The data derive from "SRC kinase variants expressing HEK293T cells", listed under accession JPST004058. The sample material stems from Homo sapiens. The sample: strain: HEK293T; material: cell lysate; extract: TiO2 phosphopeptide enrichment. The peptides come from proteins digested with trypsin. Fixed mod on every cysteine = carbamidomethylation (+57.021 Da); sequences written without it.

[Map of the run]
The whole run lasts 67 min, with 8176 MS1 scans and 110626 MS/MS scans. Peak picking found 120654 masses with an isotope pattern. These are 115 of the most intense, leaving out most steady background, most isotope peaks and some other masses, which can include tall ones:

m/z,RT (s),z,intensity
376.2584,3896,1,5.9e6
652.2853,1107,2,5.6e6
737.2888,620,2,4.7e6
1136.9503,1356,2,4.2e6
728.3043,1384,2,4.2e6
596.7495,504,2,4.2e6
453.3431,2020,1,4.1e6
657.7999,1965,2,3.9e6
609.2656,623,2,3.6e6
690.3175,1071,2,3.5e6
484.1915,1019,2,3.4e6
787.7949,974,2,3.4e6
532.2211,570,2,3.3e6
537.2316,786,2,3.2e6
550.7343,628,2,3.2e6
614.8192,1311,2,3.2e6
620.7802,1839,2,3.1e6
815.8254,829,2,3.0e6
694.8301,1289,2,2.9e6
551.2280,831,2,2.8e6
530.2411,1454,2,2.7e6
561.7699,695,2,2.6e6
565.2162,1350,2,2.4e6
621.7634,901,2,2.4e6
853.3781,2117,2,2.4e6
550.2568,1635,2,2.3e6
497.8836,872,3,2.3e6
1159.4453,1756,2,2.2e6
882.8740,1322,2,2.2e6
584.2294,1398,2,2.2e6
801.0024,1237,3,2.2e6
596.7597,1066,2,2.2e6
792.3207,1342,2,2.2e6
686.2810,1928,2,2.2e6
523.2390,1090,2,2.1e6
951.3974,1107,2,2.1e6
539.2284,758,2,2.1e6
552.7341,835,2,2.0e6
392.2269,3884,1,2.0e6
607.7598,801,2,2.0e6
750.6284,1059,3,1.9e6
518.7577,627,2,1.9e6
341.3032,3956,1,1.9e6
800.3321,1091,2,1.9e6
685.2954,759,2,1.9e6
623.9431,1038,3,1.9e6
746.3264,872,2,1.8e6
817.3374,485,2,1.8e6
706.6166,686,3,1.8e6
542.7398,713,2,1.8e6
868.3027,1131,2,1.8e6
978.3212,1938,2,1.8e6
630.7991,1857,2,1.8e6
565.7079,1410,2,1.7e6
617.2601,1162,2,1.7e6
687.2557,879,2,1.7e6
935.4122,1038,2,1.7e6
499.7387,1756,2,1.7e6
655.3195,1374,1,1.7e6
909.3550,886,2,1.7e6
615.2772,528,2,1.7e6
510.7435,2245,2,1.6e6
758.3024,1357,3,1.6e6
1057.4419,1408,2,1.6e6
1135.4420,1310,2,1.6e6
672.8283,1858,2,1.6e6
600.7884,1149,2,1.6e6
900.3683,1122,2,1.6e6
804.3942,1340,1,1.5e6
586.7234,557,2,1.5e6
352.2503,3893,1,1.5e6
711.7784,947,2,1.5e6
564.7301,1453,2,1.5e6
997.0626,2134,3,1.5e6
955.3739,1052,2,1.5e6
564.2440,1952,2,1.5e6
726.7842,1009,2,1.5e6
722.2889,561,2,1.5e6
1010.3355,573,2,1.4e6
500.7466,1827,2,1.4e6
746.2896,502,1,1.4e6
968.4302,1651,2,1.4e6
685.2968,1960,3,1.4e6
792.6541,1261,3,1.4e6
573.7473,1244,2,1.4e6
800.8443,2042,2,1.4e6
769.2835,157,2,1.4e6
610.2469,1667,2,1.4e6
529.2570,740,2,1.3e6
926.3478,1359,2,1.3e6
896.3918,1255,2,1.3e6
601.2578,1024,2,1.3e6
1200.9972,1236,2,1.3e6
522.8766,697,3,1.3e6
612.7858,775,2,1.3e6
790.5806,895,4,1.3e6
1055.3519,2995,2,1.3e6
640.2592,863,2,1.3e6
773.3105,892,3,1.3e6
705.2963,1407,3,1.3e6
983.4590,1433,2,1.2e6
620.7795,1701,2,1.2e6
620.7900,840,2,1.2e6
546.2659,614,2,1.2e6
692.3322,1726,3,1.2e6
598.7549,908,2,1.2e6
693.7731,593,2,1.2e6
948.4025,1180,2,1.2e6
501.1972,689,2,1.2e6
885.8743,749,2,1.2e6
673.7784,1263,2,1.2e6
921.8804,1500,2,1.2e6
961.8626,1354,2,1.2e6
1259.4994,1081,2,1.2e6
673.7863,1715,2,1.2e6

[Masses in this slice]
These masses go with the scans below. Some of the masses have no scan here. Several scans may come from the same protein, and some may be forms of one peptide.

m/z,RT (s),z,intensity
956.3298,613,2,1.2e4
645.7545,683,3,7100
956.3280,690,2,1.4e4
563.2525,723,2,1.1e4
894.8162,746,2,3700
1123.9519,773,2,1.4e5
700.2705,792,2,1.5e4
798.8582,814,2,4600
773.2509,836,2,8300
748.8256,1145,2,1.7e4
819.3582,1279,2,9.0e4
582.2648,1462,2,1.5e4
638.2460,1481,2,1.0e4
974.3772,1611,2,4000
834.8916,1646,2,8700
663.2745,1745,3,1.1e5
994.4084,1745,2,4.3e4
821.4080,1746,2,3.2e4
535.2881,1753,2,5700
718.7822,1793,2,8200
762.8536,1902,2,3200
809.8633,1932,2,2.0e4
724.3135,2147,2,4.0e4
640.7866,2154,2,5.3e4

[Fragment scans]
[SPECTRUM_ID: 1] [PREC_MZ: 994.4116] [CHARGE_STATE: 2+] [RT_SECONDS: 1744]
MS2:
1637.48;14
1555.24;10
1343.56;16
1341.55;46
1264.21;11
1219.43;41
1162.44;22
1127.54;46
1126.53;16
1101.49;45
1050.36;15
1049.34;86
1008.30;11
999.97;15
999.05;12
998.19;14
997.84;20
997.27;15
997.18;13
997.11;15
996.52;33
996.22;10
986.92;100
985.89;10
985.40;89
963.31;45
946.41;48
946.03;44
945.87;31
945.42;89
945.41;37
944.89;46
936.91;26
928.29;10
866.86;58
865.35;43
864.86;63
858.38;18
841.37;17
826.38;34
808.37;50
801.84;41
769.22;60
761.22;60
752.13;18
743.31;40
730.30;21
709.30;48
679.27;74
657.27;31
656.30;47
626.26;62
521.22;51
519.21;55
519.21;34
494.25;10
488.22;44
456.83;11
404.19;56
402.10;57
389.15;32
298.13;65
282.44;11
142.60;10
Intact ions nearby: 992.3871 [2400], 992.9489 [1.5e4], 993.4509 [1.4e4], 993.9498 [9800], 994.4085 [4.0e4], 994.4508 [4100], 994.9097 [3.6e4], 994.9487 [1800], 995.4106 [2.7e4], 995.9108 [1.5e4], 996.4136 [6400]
Possible sequences:
1) VCEVCSAY(+79.97)LGLHDNDR: 98%
From: Putative RNA-binding protein Luc7-like 2 (LUC7L2, Q9Y383) (or a close relative)
Fragment assignments: 389.15 b3; 402.10 internal SAY(+79.97); 404.19 y3; 488.22 b4; 519.21 y4; 808.37 y7-H2O; 826.38 y7; 864.86 y14(2+); 944.89 y15(2+); 945.41 precursor-H3PO4(2+); 985.40 precursor-H2O(2+); 985.89 precursor-NH3(2+); 1049.34 b8; 1162.44 b9; 1219.43 b10

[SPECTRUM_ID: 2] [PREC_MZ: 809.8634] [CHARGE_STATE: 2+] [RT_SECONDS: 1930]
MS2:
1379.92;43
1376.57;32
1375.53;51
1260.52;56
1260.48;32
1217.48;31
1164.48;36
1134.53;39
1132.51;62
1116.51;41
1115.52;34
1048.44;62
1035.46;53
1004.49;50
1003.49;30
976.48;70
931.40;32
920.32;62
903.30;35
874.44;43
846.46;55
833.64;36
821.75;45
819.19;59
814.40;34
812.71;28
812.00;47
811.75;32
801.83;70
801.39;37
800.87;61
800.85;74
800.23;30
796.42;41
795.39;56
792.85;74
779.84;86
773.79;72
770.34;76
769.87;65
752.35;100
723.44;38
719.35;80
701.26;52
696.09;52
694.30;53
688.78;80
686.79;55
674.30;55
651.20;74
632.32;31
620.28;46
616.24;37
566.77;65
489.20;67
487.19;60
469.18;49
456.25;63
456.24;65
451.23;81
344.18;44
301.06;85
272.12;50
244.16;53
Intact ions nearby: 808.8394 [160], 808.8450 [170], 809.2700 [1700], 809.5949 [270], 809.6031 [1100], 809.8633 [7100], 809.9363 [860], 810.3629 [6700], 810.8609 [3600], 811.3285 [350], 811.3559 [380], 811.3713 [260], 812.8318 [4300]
Possible sequences:
1) DVGLADRFEEY(+79.97)PK: 99%
From: N(6)-adenosine-methyltransferase non-catalytic subunit METTL14 (METTL14, Q9HCE5)
Fragment assignments: 272.12 b3; 456.24 b5; 469.18 y3-H2O; 487.19 y3; 566.77 b10(2+); 616.24 y4; 674.30 y10(2+); 694.30 y11-NH3(2+); 752.35 y12(2+); 800.85 precursor-H2O(2+); 874.44 b8; 1003.49 b9; 1048.44 y7; 1132.51 b10; 1217.48 y9-NH3; 1375.53 b11

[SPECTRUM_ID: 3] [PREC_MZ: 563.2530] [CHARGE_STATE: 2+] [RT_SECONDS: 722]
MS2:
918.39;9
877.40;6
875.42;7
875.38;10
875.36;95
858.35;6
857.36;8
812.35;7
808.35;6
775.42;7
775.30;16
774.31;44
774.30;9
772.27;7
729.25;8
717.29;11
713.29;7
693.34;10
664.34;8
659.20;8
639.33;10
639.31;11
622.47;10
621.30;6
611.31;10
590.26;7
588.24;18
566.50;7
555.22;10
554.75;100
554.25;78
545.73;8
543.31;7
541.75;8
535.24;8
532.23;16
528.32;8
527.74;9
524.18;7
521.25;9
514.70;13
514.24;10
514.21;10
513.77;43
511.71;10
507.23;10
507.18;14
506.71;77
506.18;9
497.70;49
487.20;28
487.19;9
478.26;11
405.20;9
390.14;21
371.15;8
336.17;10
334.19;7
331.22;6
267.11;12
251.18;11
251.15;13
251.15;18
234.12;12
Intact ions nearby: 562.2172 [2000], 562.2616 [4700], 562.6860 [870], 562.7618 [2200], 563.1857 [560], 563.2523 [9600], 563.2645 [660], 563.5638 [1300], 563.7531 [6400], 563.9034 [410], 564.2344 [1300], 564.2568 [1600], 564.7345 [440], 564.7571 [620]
Possible sequences:
1) IHTGETPY(+79.97)K: 99%
From: Zinc finger protein 331 (ZNF331, Q9NQX6) (or a close relative)
Fragment assignments: 251.15 b2; 334.19 b3-H2O; 390.14 y2; 487.20 y3; 497.70 y8-H2O(2+); 506.71 y8(2+); 554.25 precursor-H2O(2+); 554.75 precursor-H2O(2+) iso1; 588.24 y4; 611.31 a6; 621.30 b6-H2O; 639.31 b6; 717.29 y5; 774.31 y6; 875.36 y7

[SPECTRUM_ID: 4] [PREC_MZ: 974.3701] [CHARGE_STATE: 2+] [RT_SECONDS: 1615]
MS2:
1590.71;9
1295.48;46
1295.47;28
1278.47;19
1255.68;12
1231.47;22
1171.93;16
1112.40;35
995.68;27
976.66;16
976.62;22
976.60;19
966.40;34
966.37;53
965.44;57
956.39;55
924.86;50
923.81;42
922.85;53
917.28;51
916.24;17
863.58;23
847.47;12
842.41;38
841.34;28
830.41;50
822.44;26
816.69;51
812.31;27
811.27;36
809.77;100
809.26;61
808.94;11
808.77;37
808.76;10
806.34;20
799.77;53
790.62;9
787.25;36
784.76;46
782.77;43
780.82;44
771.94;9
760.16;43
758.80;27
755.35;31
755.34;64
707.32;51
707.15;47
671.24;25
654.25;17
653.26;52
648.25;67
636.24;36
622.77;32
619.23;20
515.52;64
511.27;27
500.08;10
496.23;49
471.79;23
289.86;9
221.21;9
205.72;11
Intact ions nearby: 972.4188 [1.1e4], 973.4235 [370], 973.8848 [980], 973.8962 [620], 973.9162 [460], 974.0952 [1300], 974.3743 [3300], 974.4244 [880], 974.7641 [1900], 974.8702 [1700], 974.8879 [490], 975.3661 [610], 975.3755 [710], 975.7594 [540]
Possible sequences: no peptide assigned

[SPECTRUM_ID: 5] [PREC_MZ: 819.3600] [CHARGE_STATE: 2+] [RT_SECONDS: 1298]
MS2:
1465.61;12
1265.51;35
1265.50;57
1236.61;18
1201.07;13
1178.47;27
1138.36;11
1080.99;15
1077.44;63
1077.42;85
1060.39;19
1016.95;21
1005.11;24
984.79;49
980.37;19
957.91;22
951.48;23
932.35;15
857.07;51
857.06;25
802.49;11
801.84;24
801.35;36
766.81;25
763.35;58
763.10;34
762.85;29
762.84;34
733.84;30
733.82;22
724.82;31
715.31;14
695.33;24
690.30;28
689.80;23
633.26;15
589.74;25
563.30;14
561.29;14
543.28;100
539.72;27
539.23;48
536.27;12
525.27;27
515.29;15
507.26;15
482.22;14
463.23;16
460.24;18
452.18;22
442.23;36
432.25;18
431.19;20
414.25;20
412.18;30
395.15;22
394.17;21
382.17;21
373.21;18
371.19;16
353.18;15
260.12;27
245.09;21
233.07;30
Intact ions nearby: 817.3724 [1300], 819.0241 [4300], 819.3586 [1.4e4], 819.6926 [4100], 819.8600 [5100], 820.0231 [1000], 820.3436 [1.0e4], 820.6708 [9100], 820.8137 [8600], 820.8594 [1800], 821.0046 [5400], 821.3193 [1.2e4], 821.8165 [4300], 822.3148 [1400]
Possible sequences:
1) ATSISTPSDSY(+79.97)SSVR: 90%
From: Centrosomal protein of 192 kDa (CEP192, Q8TEP8)
Fragment assignments: 260.12 b3; 373.21 b4; 432.25 a5; 442.23 b5-H2O; 460.24 b5; 543.28 b6-H2O; 561.29 b6; 589.74 y10(2+); 633.26 y11(2+); 689.80 y12(2+); 690.30 y12(2+) iso1; 980.37 y8; 1060.39 y9-NH3; 1077.42 y9; 1178.47 y10; 1265.51 y11; 1465.61 y13

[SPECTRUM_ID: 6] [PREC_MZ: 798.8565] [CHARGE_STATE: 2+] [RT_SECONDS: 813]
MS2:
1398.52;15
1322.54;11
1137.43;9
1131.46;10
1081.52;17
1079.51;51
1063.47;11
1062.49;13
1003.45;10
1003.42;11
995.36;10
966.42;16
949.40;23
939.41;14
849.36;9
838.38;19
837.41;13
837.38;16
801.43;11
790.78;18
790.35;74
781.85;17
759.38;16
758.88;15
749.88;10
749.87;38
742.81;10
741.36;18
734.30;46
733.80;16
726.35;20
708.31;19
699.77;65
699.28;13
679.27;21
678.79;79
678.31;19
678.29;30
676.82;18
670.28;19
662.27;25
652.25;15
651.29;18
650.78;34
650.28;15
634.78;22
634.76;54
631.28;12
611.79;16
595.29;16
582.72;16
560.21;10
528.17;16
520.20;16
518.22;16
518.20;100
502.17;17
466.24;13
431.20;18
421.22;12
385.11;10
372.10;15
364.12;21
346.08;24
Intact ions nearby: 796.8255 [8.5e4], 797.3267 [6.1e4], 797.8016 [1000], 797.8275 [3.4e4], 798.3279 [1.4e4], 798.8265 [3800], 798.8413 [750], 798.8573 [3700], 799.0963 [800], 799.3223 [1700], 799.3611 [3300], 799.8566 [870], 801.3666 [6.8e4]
Possible sequences:
1) LQSHENQEIY(+79.97)QK: 99%
From: Importin subunit alpha-7 (KPNA6, O60684) (or a close relative)
Fragment assignments: 466.24 b4; 518.20 y3; 595.29 b5; 631.28 y4; 634.76 y9(2+); 678.29 y10(2+); 733.80 y11-NH3(2+); 749.87 precursor-H3PO4(2+); 790.35 precursor-NH3(2+); 837.38 b7; 949.40 b8-NH3; 966.42 b8; 1062.49 b9-NH3; 1079.51 b9; 1131.46 y8; 1322.54 b10

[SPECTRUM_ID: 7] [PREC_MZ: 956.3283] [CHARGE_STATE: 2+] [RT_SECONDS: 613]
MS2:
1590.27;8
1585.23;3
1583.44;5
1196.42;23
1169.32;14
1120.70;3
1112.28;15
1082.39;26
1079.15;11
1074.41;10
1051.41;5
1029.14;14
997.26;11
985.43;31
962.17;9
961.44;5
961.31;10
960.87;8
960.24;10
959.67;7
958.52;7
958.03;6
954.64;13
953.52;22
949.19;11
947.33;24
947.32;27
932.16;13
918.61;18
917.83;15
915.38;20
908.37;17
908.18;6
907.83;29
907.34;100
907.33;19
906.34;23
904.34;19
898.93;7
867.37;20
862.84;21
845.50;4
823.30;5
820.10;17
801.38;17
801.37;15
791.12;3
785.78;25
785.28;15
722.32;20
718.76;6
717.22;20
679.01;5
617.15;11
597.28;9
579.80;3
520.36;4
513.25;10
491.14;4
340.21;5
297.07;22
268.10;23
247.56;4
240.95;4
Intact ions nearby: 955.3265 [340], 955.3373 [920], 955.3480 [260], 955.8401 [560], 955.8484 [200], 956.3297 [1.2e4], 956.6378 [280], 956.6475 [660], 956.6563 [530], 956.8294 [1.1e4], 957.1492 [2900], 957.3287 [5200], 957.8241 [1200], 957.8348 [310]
Possible sequences:
1) Y(+79.97)VDEENS(+79.97)DGETSNHR: 95%
From: Protein KRI1 homolog (KRI1, Q8N9T8)
Fragment assignments: 513.25 y4; 597.28 y5-NH3; 718.76 y12-H2O(2+); 785.28 y13(2+); 785.78 y13(2+) iso1; 907.34 precursor-H3PO4(2+); 915.38 y8; 947.32 precursor-H2O(2+); 997.26 b7; 1082.39 y9; 1112.28 b8; 1169.32 b9; 1196.42 y10; 1583.44 b13-NH3

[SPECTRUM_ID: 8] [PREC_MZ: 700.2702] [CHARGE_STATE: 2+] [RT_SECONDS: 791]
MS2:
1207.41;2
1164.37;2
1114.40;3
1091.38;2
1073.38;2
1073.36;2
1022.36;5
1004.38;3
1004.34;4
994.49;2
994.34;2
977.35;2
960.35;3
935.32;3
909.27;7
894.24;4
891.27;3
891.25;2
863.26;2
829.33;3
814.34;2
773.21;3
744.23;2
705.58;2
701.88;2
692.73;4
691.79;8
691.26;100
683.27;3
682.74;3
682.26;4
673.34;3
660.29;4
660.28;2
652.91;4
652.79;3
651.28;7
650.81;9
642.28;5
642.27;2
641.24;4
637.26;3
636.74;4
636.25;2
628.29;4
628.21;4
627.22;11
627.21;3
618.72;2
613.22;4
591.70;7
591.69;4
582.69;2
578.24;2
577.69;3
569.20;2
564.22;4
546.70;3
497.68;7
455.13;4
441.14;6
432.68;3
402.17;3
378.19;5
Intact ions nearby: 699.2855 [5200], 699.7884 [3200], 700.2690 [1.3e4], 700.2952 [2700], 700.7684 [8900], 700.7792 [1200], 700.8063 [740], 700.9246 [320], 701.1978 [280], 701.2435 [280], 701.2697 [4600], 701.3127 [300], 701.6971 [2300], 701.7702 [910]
Possible sequences:
1) ERY(+79.97)Y(+79.97)HICAK: 90%
From: DNA methyltransferase 1-associated protein 1 (DMAP1, Q9NPF5)
Fragment assignments: 378.19 y3; 455.13 b5(2+); 582.69 b7-H2O(2+); 591.70 b7(2+); 627.22 b8(2+); 651.28 precursor-H3PO4(2+); 691.26 precursor-H2O(2+); 891.25 b5-H2O; 909.27 b5; 1004.34 b6-H2O; 1022.36 b6; 1114.40 y7; 1164.37 b7-H2O

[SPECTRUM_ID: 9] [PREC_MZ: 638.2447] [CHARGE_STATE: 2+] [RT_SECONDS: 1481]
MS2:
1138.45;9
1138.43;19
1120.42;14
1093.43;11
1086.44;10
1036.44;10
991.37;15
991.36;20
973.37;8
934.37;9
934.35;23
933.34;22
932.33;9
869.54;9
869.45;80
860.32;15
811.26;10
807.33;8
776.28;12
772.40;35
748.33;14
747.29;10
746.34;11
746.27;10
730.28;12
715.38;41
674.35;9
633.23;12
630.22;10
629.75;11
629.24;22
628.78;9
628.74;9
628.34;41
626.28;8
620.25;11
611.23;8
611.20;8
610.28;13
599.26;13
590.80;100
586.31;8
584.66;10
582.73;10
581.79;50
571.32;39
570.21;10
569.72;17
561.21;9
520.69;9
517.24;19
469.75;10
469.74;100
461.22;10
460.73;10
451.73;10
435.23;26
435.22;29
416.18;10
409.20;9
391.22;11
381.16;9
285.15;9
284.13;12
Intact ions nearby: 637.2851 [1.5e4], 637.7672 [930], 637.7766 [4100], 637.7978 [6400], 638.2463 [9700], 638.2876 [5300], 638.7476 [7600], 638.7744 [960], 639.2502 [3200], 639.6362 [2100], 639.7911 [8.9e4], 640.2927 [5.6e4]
Possible sequences:
1) HFY(+79.97)TFTNEH: 90%
From: Exosome complex exonuclease RRP44 (DIS3, Q9Y2L1)
Fragment assignments: 381.16 y3-H2O; 561.21 y8-NH3(2+); 569.72 y8(2+); 611.20 b4-H2O; 629.24 precursor-H2O(2+); 748.33 y6; 776.28 b5; 973.37 b7-H2O; 991.36 y7; 991.37 b7; 1120.42 b8; 1138.43 y8

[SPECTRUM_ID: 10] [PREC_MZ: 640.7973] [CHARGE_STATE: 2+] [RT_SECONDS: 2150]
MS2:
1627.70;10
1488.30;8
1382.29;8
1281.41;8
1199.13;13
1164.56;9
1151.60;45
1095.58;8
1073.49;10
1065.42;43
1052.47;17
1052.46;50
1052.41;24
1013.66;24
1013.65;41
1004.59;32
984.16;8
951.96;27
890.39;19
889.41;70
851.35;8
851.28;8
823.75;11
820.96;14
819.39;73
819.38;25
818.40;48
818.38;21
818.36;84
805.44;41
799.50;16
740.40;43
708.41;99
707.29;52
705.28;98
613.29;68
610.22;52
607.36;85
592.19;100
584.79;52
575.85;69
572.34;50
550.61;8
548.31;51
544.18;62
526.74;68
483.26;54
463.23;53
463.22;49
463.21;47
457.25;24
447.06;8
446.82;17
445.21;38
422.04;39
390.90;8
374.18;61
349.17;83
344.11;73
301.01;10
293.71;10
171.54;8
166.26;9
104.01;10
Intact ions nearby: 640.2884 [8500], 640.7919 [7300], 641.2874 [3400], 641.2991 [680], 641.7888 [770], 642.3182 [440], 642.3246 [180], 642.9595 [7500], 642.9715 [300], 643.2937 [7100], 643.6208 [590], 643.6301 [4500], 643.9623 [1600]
Possible sequences:
1) EVYALLY(+79.97)SDK: 99%
From: DNA methyltransferase 1-associated protein 1 (DMAP1, Q9NPF5)
Fragment assignments: 349.17 y3; 445.21 y7(2+); 463.22 b4; 526.74 y8(2+); 592.19 y4; 705.28 y5; 818.36 y6; 889.41 y7; 1052.47 y8

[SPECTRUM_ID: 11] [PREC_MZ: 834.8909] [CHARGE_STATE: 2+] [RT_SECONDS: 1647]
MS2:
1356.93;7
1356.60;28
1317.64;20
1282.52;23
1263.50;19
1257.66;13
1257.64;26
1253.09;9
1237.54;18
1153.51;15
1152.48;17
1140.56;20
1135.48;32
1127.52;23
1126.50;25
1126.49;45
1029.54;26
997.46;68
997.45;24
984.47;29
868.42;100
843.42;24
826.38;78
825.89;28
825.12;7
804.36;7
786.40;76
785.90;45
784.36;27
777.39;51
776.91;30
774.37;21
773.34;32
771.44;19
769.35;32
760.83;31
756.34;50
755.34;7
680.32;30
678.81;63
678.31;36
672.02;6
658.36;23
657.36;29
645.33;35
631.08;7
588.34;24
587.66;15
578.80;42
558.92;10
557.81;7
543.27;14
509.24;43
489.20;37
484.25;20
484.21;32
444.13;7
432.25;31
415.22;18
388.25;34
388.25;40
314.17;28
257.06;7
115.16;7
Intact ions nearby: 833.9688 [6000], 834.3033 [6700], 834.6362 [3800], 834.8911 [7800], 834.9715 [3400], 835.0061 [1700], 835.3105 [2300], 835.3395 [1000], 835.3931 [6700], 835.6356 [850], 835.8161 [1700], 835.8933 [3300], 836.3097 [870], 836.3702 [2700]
Possible sequences:
1) LAETQEEIS(+79.97)AEVAAK: 99%
From: Putative RNA-binding protein Luc7-like 2 (LUC7L2, Q9Y383)
Fragment assignments: 314.17 b3; 388.25 y4; 415.22 b4; 543.27 b5; 578.80 y11-H3PO4(2+); 588.34 y6; 657.36 y7-H3PO4; 678.31 y12(2+); 755.34 y7; 769.35 y14-H2O(2+); 785.90 precursor-H3PO4(2+); 786.40 precursor-H3PO4(2+) iso1; 825.89 precursor-H2O(2+); 826.38 precursor-NH3(2+); 868.42 y8; 997.46 y9; 1126.50 y10; 1152.48 b10; 1237.54 y11-NH3; 1257.64 y12-H3PO4; 1263.50 b11-H2O

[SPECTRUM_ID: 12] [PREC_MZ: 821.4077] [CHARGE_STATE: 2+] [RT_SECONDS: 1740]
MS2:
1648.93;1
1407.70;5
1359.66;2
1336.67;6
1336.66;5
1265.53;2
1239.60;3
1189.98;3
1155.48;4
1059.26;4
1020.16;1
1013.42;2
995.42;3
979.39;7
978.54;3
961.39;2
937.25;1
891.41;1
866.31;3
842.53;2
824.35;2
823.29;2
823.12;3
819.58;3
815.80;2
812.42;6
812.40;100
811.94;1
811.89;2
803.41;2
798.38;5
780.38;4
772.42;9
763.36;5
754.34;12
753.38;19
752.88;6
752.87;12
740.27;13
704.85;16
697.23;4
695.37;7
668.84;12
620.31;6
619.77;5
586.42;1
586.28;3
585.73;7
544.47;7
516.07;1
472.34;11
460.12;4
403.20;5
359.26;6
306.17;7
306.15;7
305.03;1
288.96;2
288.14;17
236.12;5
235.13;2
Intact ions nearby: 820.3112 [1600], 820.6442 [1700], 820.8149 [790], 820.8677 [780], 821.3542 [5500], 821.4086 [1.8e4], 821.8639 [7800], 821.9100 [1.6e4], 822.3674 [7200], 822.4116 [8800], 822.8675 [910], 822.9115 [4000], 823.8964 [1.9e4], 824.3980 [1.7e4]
Possible sequences:
1) HPAPPPSNY(+79.97)EILVK: 98%
From: Exosome complex exonuclease RRP44 (DIS3, Q9Y2L1)
Fragment assignments: 288.14 b3-H2O; 359.26 y3; 403.20 b4; 472.34 y4; 585.73 b10(2+); 620.31 y10(2+); 668.84 y11(2+); 752.88 y13(2+); 772.42 precursor-H3PO4(2+); 780.38 b8-H2O; 798.38 b8; 812.40 precursor-H2O(2+); 1239.60 y10; 1265.53 b11-H2O; 1336.66 y11; 1407.70 y12

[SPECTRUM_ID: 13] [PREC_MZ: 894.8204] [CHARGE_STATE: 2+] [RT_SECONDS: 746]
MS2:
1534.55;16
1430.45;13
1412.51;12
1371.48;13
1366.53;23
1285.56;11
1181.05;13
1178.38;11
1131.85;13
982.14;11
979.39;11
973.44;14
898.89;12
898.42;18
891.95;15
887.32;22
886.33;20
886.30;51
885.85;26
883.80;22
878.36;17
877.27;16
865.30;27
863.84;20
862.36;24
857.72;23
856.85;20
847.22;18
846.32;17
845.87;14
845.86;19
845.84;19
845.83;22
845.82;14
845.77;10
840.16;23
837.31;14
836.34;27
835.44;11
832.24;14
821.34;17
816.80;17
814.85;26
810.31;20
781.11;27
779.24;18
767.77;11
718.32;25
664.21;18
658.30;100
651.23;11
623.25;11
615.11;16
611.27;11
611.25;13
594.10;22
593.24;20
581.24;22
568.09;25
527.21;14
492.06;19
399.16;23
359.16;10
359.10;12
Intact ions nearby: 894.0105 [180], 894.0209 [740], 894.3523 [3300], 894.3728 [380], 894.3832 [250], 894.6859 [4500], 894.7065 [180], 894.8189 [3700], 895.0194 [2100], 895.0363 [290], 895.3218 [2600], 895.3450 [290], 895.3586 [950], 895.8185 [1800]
Possible sequences:
1) SRDHDY(+79.97)RDMDY(+79.97)R: 90%
From: RNA-binding protein 10 (RBM10, P98175)
Fragment assignments: 359.16 b3; 593.24 b5-H2O; 611.25 b5; 664.21 y4; 779.24 y5; 845.83 precursor-H3PO4(2+); 886.30 precursor-NH3(2+); 1178.38 y7; 1371.48 b10; 1430.45 y9

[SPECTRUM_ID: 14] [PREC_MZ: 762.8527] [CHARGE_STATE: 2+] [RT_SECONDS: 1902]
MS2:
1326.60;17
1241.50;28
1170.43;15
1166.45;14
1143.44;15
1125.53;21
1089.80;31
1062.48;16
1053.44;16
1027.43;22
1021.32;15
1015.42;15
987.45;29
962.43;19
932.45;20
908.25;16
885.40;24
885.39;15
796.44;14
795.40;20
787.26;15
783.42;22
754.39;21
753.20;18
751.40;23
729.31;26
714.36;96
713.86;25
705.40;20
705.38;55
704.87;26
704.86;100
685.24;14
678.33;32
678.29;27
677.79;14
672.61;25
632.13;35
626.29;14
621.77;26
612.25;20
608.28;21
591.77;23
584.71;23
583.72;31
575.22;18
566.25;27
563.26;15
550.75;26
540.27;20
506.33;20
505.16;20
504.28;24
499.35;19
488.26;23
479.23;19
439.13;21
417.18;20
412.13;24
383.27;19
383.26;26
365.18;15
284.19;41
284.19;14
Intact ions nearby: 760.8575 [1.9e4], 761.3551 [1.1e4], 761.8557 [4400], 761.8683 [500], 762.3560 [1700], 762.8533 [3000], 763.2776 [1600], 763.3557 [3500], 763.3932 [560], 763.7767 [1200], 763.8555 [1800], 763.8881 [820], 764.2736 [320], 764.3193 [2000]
Possible sequences:
1) GLIVY(+79.97)CVTS(+79.97)PKK: 85%
2) GLIVY(+79.97)CVT(+79.97)SPKK: 5%
From: Rap guanine nucleotide exchange factor 6 (RAPGEF6, Q8TEU7)
Fragment assignments (first sequence): 284.19 b3; 383.27 b4; 608.28 b5-H2O; 612.25 y9-H2O(2+); 626.29 b5; 677.79 y10(2+); 713.86 precursor-H3PO4(2+); 885.39 b7; 1241.50 y9

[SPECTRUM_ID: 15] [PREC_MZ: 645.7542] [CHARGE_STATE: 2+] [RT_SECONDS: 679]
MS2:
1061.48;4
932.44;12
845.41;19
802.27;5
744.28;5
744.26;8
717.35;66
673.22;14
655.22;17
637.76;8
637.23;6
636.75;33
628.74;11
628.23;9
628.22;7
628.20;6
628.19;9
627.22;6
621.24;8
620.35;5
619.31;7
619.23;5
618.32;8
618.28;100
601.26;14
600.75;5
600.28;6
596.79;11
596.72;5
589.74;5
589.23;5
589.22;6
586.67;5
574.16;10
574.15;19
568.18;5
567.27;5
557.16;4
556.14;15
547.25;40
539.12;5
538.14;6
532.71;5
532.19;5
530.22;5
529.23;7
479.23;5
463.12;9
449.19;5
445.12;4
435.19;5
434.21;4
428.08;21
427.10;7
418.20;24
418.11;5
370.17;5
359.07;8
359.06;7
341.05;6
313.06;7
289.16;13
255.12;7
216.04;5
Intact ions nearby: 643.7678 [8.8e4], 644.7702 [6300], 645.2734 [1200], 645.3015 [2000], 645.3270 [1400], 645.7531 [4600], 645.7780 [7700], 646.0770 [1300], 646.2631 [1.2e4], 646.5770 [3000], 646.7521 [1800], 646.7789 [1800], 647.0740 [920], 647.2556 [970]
Possible sequences:
1) Y(+79.97)DSQVAEENR: 99%
From: mRNA-capping enzyme (RNGTT, O60942)
Fragment assignments: 216.04 a1; 289.16 y2; 341.05 b2-H2O; 359.06 b2; 418.11 a3; 418.20 y3; 428.08 b3-H2O; 529.23 y4-H2O; 530.22 y4-NH3; 547.25 y4; 556.14 b4-H2O; 574.16 b4; 600.28 y5-H2O; 601.26 y5-NH3; 618.28 y5; 636.75 precursor-H2O(2+); 637.23 precursor-NH3(2+); 655.22 b5-H2O; 673.22 b5; 717.35 y6; 744.26 b6; 845.41 y7; 932.44 y8

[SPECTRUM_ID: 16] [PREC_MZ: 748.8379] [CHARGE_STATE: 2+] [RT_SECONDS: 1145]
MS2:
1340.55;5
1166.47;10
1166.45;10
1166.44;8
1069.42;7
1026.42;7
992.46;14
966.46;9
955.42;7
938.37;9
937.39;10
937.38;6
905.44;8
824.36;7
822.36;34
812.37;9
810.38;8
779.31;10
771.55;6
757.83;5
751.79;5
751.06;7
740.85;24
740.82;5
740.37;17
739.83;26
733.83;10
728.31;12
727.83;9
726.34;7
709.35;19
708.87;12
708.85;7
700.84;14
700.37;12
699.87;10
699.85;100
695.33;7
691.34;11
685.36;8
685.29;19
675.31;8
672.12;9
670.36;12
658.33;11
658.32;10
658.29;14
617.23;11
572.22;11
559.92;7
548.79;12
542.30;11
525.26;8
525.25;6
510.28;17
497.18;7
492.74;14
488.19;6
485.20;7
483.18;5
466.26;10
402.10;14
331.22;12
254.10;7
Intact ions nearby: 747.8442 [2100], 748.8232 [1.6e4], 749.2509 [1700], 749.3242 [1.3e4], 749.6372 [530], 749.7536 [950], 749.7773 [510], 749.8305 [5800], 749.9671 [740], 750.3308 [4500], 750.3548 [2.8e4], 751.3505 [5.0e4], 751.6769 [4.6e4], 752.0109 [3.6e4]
Possible sequences:
1) SAY(+79.97)LGLHDNDRR: 30%
2) none of these: 70%
From: Putative RNA-binding protein Luc7-like 2 (LUC7L2, Q9Y383) (or a close relative), if the peptide is right
Fragment assignments: 331.22 y2; 402.10 b3; 497.18 b4-H2O; 658.29 y5-NH3; 675.31 y5; 685.29 b6; 699.85 precursor-H3PO4(2+); 739.83 precursor-H2O(2+); 812.37 y6; 822.36 b7; 937.38 b8; 1166.45 b10

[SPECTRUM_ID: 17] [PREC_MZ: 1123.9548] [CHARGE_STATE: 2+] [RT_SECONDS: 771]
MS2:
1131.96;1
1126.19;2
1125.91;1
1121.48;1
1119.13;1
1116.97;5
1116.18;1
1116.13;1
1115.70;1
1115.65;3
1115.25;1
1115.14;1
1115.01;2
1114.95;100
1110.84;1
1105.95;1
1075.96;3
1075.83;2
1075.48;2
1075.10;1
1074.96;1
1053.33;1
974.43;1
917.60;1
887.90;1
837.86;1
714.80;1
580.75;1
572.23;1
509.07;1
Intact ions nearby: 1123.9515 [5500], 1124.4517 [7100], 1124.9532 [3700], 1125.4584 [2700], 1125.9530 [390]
Possible sequences:
1) ETY(+79.97)VEQEQGENANDRNDR: 45%
2) ET(+79.97)YVEQEQGENANDRNDR: 15%
3) none of these: 40%
From: Exosome complex exonuclease RRP44 (DIS3, Q9Y2L1), if the peptide is right
Fragment assignments (first sequence): 580.75 y10(2+); 837.86 y14(2+); 974.43 y8; 1074.96 precursor-H3PO4(2+); 1114.95 precursor-H2O(2+)

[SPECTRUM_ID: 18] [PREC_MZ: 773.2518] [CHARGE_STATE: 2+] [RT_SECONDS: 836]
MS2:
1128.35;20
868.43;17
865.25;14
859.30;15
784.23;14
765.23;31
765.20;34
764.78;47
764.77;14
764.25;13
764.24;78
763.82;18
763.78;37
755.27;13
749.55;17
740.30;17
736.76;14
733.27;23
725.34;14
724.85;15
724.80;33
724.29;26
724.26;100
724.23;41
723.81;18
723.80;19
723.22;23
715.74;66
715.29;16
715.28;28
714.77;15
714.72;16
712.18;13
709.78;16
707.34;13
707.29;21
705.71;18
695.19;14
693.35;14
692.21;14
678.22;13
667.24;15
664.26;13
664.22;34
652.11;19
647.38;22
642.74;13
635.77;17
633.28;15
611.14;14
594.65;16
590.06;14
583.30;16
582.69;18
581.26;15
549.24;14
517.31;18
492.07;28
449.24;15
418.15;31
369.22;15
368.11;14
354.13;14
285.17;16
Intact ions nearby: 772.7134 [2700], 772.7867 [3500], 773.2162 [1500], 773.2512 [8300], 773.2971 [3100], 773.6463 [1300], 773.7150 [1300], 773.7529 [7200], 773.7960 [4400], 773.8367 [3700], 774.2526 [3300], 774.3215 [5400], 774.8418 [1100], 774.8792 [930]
Compared with scan 13, this peptide measures about 243.14 Da lighter. The peaks in common include scan 13's y4. Moved by the same mass: that scan's b5 to 368.11 (b3 here), b10 to 1128.35 (b8 here).
Possible sequences:
1) DHDY(+79.97)RDMDY(+79.97)R: 95%
From: RNA-binding protein 10 (RBM10, P98175)
Fragment assignments: 368.11 b3; 418.15 y2; 611.14 b4; 664.22 y4; 715.74 y9(2+); 724.26 precursor-H3PO4(2+); 764.24 precursor-H2O(2+); 865.25 b6-NH3; 1128.35 b8

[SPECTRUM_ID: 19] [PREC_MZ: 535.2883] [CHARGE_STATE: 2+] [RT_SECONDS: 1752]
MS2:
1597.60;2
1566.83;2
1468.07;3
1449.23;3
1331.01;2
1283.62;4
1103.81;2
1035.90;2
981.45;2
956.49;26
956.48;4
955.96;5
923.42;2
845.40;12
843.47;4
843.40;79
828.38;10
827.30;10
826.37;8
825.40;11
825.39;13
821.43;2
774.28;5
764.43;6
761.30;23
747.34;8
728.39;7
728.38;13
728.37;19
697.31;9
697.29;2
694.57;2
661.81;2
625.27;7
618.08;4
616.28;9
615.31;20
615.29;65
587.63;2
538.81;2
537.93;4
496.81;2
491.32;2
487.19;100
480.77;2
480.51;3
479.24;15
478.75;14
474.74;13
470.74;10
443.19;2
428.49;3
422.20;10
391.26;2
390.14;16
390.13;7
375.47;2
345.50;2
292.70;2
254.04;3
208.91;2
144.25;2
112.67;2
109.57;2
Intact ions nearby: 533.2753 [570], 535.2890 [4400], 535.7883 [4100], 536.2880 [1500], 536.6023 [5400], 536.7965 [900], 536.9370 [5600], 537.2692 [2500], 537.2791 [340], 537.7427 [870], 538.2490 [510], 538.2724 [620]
Possible sequences:
1) LLDLKPY(+79.97)K: 99%
From: mRNA-capping enzyme (RNGTT, O60942)
Fragment assignments: 390.14 y2; 422.20 y6(2+); 478.75 y7(2+); 479.24 y7(2+) iso1; 487.19 y3; 615.29 y4; 728.38 y5; 825.39 y6-H2O; 826.37 y6-NH3; 843.40 y6; 956.48 y7

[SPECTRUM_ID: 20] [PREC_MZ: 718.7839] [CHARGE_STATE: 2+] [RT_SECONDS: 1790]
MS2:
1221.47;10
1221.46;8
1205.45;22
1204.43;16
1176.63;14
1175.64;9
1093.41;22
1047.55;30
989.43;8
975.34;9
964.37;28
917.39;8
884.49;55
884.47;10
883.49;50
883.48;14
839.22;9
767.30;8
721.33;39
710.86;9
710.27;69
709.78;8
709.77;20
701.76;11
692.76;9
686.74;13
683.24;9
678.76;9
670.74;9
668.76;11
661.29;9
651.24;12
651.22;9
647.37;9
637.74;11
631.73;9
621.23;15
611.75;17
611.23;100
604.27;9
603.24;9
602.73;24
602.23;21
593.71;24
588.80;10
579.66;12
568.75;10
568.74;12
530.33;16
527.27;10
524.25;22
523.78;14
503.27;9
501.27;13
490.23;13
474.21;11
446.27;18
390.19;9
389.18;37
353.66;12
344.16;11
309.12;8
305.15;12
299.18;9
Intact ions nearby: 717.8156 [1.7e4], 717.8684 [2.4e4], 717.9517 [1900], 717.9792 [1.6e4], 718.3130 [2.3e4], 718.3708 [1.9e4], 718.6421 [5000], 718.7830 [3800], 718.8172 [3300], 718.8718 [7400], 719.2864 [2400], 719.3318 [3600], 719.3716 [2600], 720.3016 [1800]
Possible sequences:
1) TNQEY(+79.97)CDWIK: 99%
From: Ubiquitin thioesterase OTU1 (YOD1, Q5VVQ6)
Fragment assignments: 344.16 b3; 446.27 y3; 602.23 y8-H2O(2+); 602.73 y8-H2O(2+) iso1; 611.23 y8(2+); 709.77 precursor-H2O(2+); 710.27 precursor-NH3(2+); 721.33 y5; 964.37 y6; 1093.41 y7; 1204.43 y8-NH3; 1221.46 y8

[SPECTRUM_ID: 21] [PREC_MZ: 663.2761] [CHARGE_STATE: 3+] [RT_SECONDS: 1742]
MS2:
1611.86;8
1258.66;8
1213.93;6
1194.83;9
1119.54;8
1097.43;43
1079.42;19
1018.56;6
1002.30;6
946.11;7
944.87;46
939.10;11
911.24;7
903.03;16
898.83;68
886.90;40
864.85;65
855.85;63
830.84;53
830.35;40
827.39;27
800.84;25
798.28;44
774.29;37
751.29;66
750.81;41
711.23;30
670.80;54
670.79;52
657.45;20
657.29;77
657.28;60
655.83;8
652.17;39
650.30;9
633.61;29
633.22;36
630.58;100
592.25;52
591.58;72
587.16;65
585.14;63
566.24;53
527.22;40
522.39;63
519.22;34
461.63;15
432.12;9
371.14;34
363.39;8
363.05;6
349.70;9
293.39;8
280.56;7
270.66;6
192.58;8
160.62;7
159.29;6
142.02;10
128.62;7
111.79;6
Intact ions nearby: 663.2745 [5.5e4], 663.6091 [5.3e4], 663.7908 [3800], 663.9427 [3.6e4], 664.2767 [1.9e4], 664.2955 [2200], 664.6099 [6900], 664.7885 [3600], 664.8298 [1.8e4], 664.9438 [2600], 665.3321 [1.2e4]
Same neutral mass as scan 1, in a different charge state and at about the same time. Shared peaks include that scan's y4, y14(2+) and y15(2+).
Possible sequences:
1) VCEVCSAY(+79.97)LGLHDNDR: 90%
From: Putative RNA-binding protein Luc7-like 2 (LUC7L2, Q9Y383) (or a close relative)
Fragment assignments: 371.14 b3-H2O; 519.22 y4; 527.22 internal Y(+79.97)LGL; 657.28 precursor-H2O(3+); 670.79 y11(2+); 750.81 y12(2+); 855.85 y14-H2O(2+); 864.85 y14(2+); 898.83 b15-NH3(2+); 944.87 y15(2+)

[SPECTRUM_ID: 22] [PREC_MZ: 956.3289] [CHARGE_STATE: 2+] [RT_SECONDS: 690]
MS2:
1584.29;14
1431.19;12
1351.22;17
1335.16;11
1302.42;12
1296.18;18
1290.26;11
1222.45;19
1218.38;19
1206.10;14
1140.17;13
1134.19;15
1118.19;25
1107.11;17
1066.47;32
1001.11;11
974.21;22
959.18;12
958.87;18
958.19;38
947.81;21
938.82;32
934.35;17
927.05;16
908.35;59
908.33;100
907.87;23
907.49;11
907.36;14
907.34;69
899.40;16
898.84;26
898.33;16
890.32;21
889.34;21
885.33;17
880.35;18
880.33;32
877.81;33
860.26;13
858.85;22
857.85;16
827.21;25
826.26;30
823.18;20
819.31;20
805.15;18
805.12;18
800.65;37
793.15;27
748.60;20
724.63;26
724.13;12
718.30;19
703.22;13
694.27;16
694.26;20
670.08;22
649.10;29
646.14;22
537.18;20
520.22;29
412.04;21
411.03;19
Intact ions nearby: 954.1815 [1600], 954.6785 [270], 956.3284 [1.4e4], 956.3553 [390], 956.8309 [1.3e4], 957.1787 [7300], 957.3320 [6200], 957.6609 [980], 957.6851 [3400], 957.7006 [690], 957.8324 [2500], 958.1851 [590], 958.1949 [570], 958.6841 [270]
Possible sequences:
1) YVDEENS(+79.97)DGETS(+79.97)NHR: 65%
2) YVDEENS(+79.97)DGET(+79.97)SNHR: 20%
3) none of these: 15%
From: Protein KRI1 homolog (KRI1, Q8N9T8)
Fragment assignments (first sequence): 694.26 y5; 703.22 y11(2+); 819.31 b7-H3PO4; 860.26 b14-H2O(2+); 880.33 y7; 907.34 precursor-H3PO4(2+); 934.35 b8-H3PO4; 947.81 precursor-NH3(2+); 1218.38 b10; 1302.42 b11-NH3

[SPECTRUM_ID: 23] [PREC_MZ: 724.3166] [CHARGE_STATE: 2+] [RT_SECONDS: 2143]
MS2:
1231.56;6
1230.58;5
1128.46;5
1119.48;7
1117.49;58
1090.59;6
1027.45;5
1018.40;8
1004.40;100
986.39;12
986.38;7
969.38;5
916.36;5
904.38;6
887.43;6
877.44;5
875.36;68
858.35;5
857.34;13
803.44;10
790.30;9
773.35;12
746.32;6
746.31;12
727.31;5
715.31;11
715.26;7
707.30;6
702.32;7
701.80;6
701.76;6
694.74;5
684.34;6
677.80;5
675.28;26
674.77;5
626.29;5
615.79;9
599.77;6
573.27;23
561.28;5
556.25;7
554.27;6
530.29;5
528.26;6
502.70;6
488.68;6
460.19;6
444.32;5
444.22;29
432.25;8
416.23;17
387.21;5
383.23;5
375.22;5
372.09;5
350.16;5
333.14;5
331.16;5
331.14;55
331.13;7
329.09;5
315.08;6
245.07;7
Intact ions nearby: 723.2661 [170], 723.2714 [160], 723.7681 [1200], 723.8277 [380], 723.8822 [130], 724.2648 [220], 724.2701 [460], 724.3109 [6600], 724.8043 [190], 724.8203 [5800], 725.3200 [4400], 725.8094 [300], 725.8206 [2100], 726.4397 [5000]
Possible sequences:
1) CGLIEEAY(+79.97)GLDK: 99%
From: Importin subunit alpha-7 (KPNA6, O60684)
Fragment assignments: 331.14 b3; 372.09 internal AY(+79.97)G; 375.22 y3; 416.23 a4; 432.25 y4; 444.22 b4; 502.70 y8(2+); 573.27 b5; 615.79 y10(2+); 675.28 y5; 702.32 b6; 715.31 precursor-H2O(2+); 746.31 y6; 773.35 b7; 857.34 y7-H2O; 875.36 y7; 986.39 y8-H2O; 1004.40 y8; 1117.49 y9; 1230.58 y10

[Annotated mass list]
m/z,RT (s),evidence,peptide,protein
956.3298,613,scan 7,Y(+79.97)VDEENS(+79.97)DGETSNHR,KRI1
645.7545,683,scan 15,Y(+79.97)DSQVAEENR,RNGTT
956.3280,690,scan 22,YVDEENS(+79.97)DGETS(+79.97)NHR (site uncertain),KRI1
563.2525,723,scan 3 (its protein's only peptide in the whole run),IHTGETPY(+79.97)K,ZNF331 (or a close relative) (rests on one peptide)
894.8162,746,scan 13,SRDHDY(+79.97)RDMDY(+79.97)R,RBM10
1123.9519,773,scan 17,ETY(+79.97)VEQEQGENANDRNDR (only a guess),"DIS3, if the peptide is right"
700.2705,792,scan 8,ERY(+79.97)Y(+79.97)HICAK,DMAP1
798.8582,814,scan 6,LQSHENQEIY(+79.97)QK,KPNA6 (or a close relative)
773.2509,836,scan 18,DHDY(+79.97)RDMDY(+79.97)R,RBM10
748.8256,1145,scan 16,SAY(+79.97)LGLHDNDRR (only a guess),"LUC7L2 (or a close relative), if the peptide is right"
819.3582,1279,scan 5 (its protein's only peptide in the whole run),ATSISTPSDSY(+79.97)SSVR,CEP192 (rests on one peptide)
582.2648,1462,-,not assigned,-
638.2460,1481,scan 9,HFY(+79.97)TFTNEH,DIS3
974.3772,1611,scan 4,not assigned,-
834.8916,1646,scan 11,LAETQEEIS(+79.97)AEVAAK,LUC7L2
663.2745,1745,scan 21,VCEVCSAY(+79.97)LGLHDNDR,LUC7L2 (or a close relative)
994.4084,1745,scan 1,VCEVCSAY(+79.97)LGLHDNDR,LUC7L2 (or a close relative)
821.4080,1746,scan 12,HPAPPPSNY(+79.97)EILVK,DIS3
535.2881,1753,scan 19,LLDLKPY(+79.97)K,RNGTT
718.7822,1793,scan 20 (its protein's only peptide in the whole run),TNQEY(+79.97)CDWIK,YOD1 (rests on one peptide)
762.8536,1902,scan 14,GLIVY(+79.97)CVTS(+79.97)PKK (site uncertain),RAPGEF6
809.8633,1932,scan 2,DVGLADRFEEY(+79.97)PK,METTL14
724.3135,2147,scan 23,CGLIEEAY(+79.97)GLDK,KPNA6
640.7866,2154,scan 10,EVYALLY(+79.97)SDK,DMAP1

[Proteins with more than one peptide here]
- Scans 1, 11 and 21: 2 peptides of Putative RNA-binding protein Luc7-like 2 (LUC7L2, Q9Y383). These scans cover residues 108-122 and 189-204 of its 392 residues. 1 of the peptides could also come from a close relative. Scan 16 may belong here too.
- Scans 6 and 23: 2 peptides of Importin subunit alpha-7 (KPNA6, O60684). These scans cover residues 467-478 and 482-493 of its 536 residues. 1 of the peptides could also come from a close relative.
- Scans 8 and 10: 2 peptides of DNA methyltransferase 1-associated protein 1 (DMAP1, Q9NPF5). These scans cover residues 56-65 and 193-201 of its 467 residues.
- Scans 9 and 12: 2 peptides of Exosome complex exonuclease RRP44 (DIS3, Q9Y2L1). These scans cover residues 119-127 and 691-704 of its 958 residues. Scan 17 may belong here too.
- Scans 13 and 18: 2 peptides of RNA-binding protein 10 (RBM10, P98175). These scans cover residues 31-42 of its 930 residues.
- Scans 15 and 19: 2 peptides of mRNA-capping enzyme (RNGTT, O60942). These scans cover residues 35-44 and 283-290 of its 597 residues.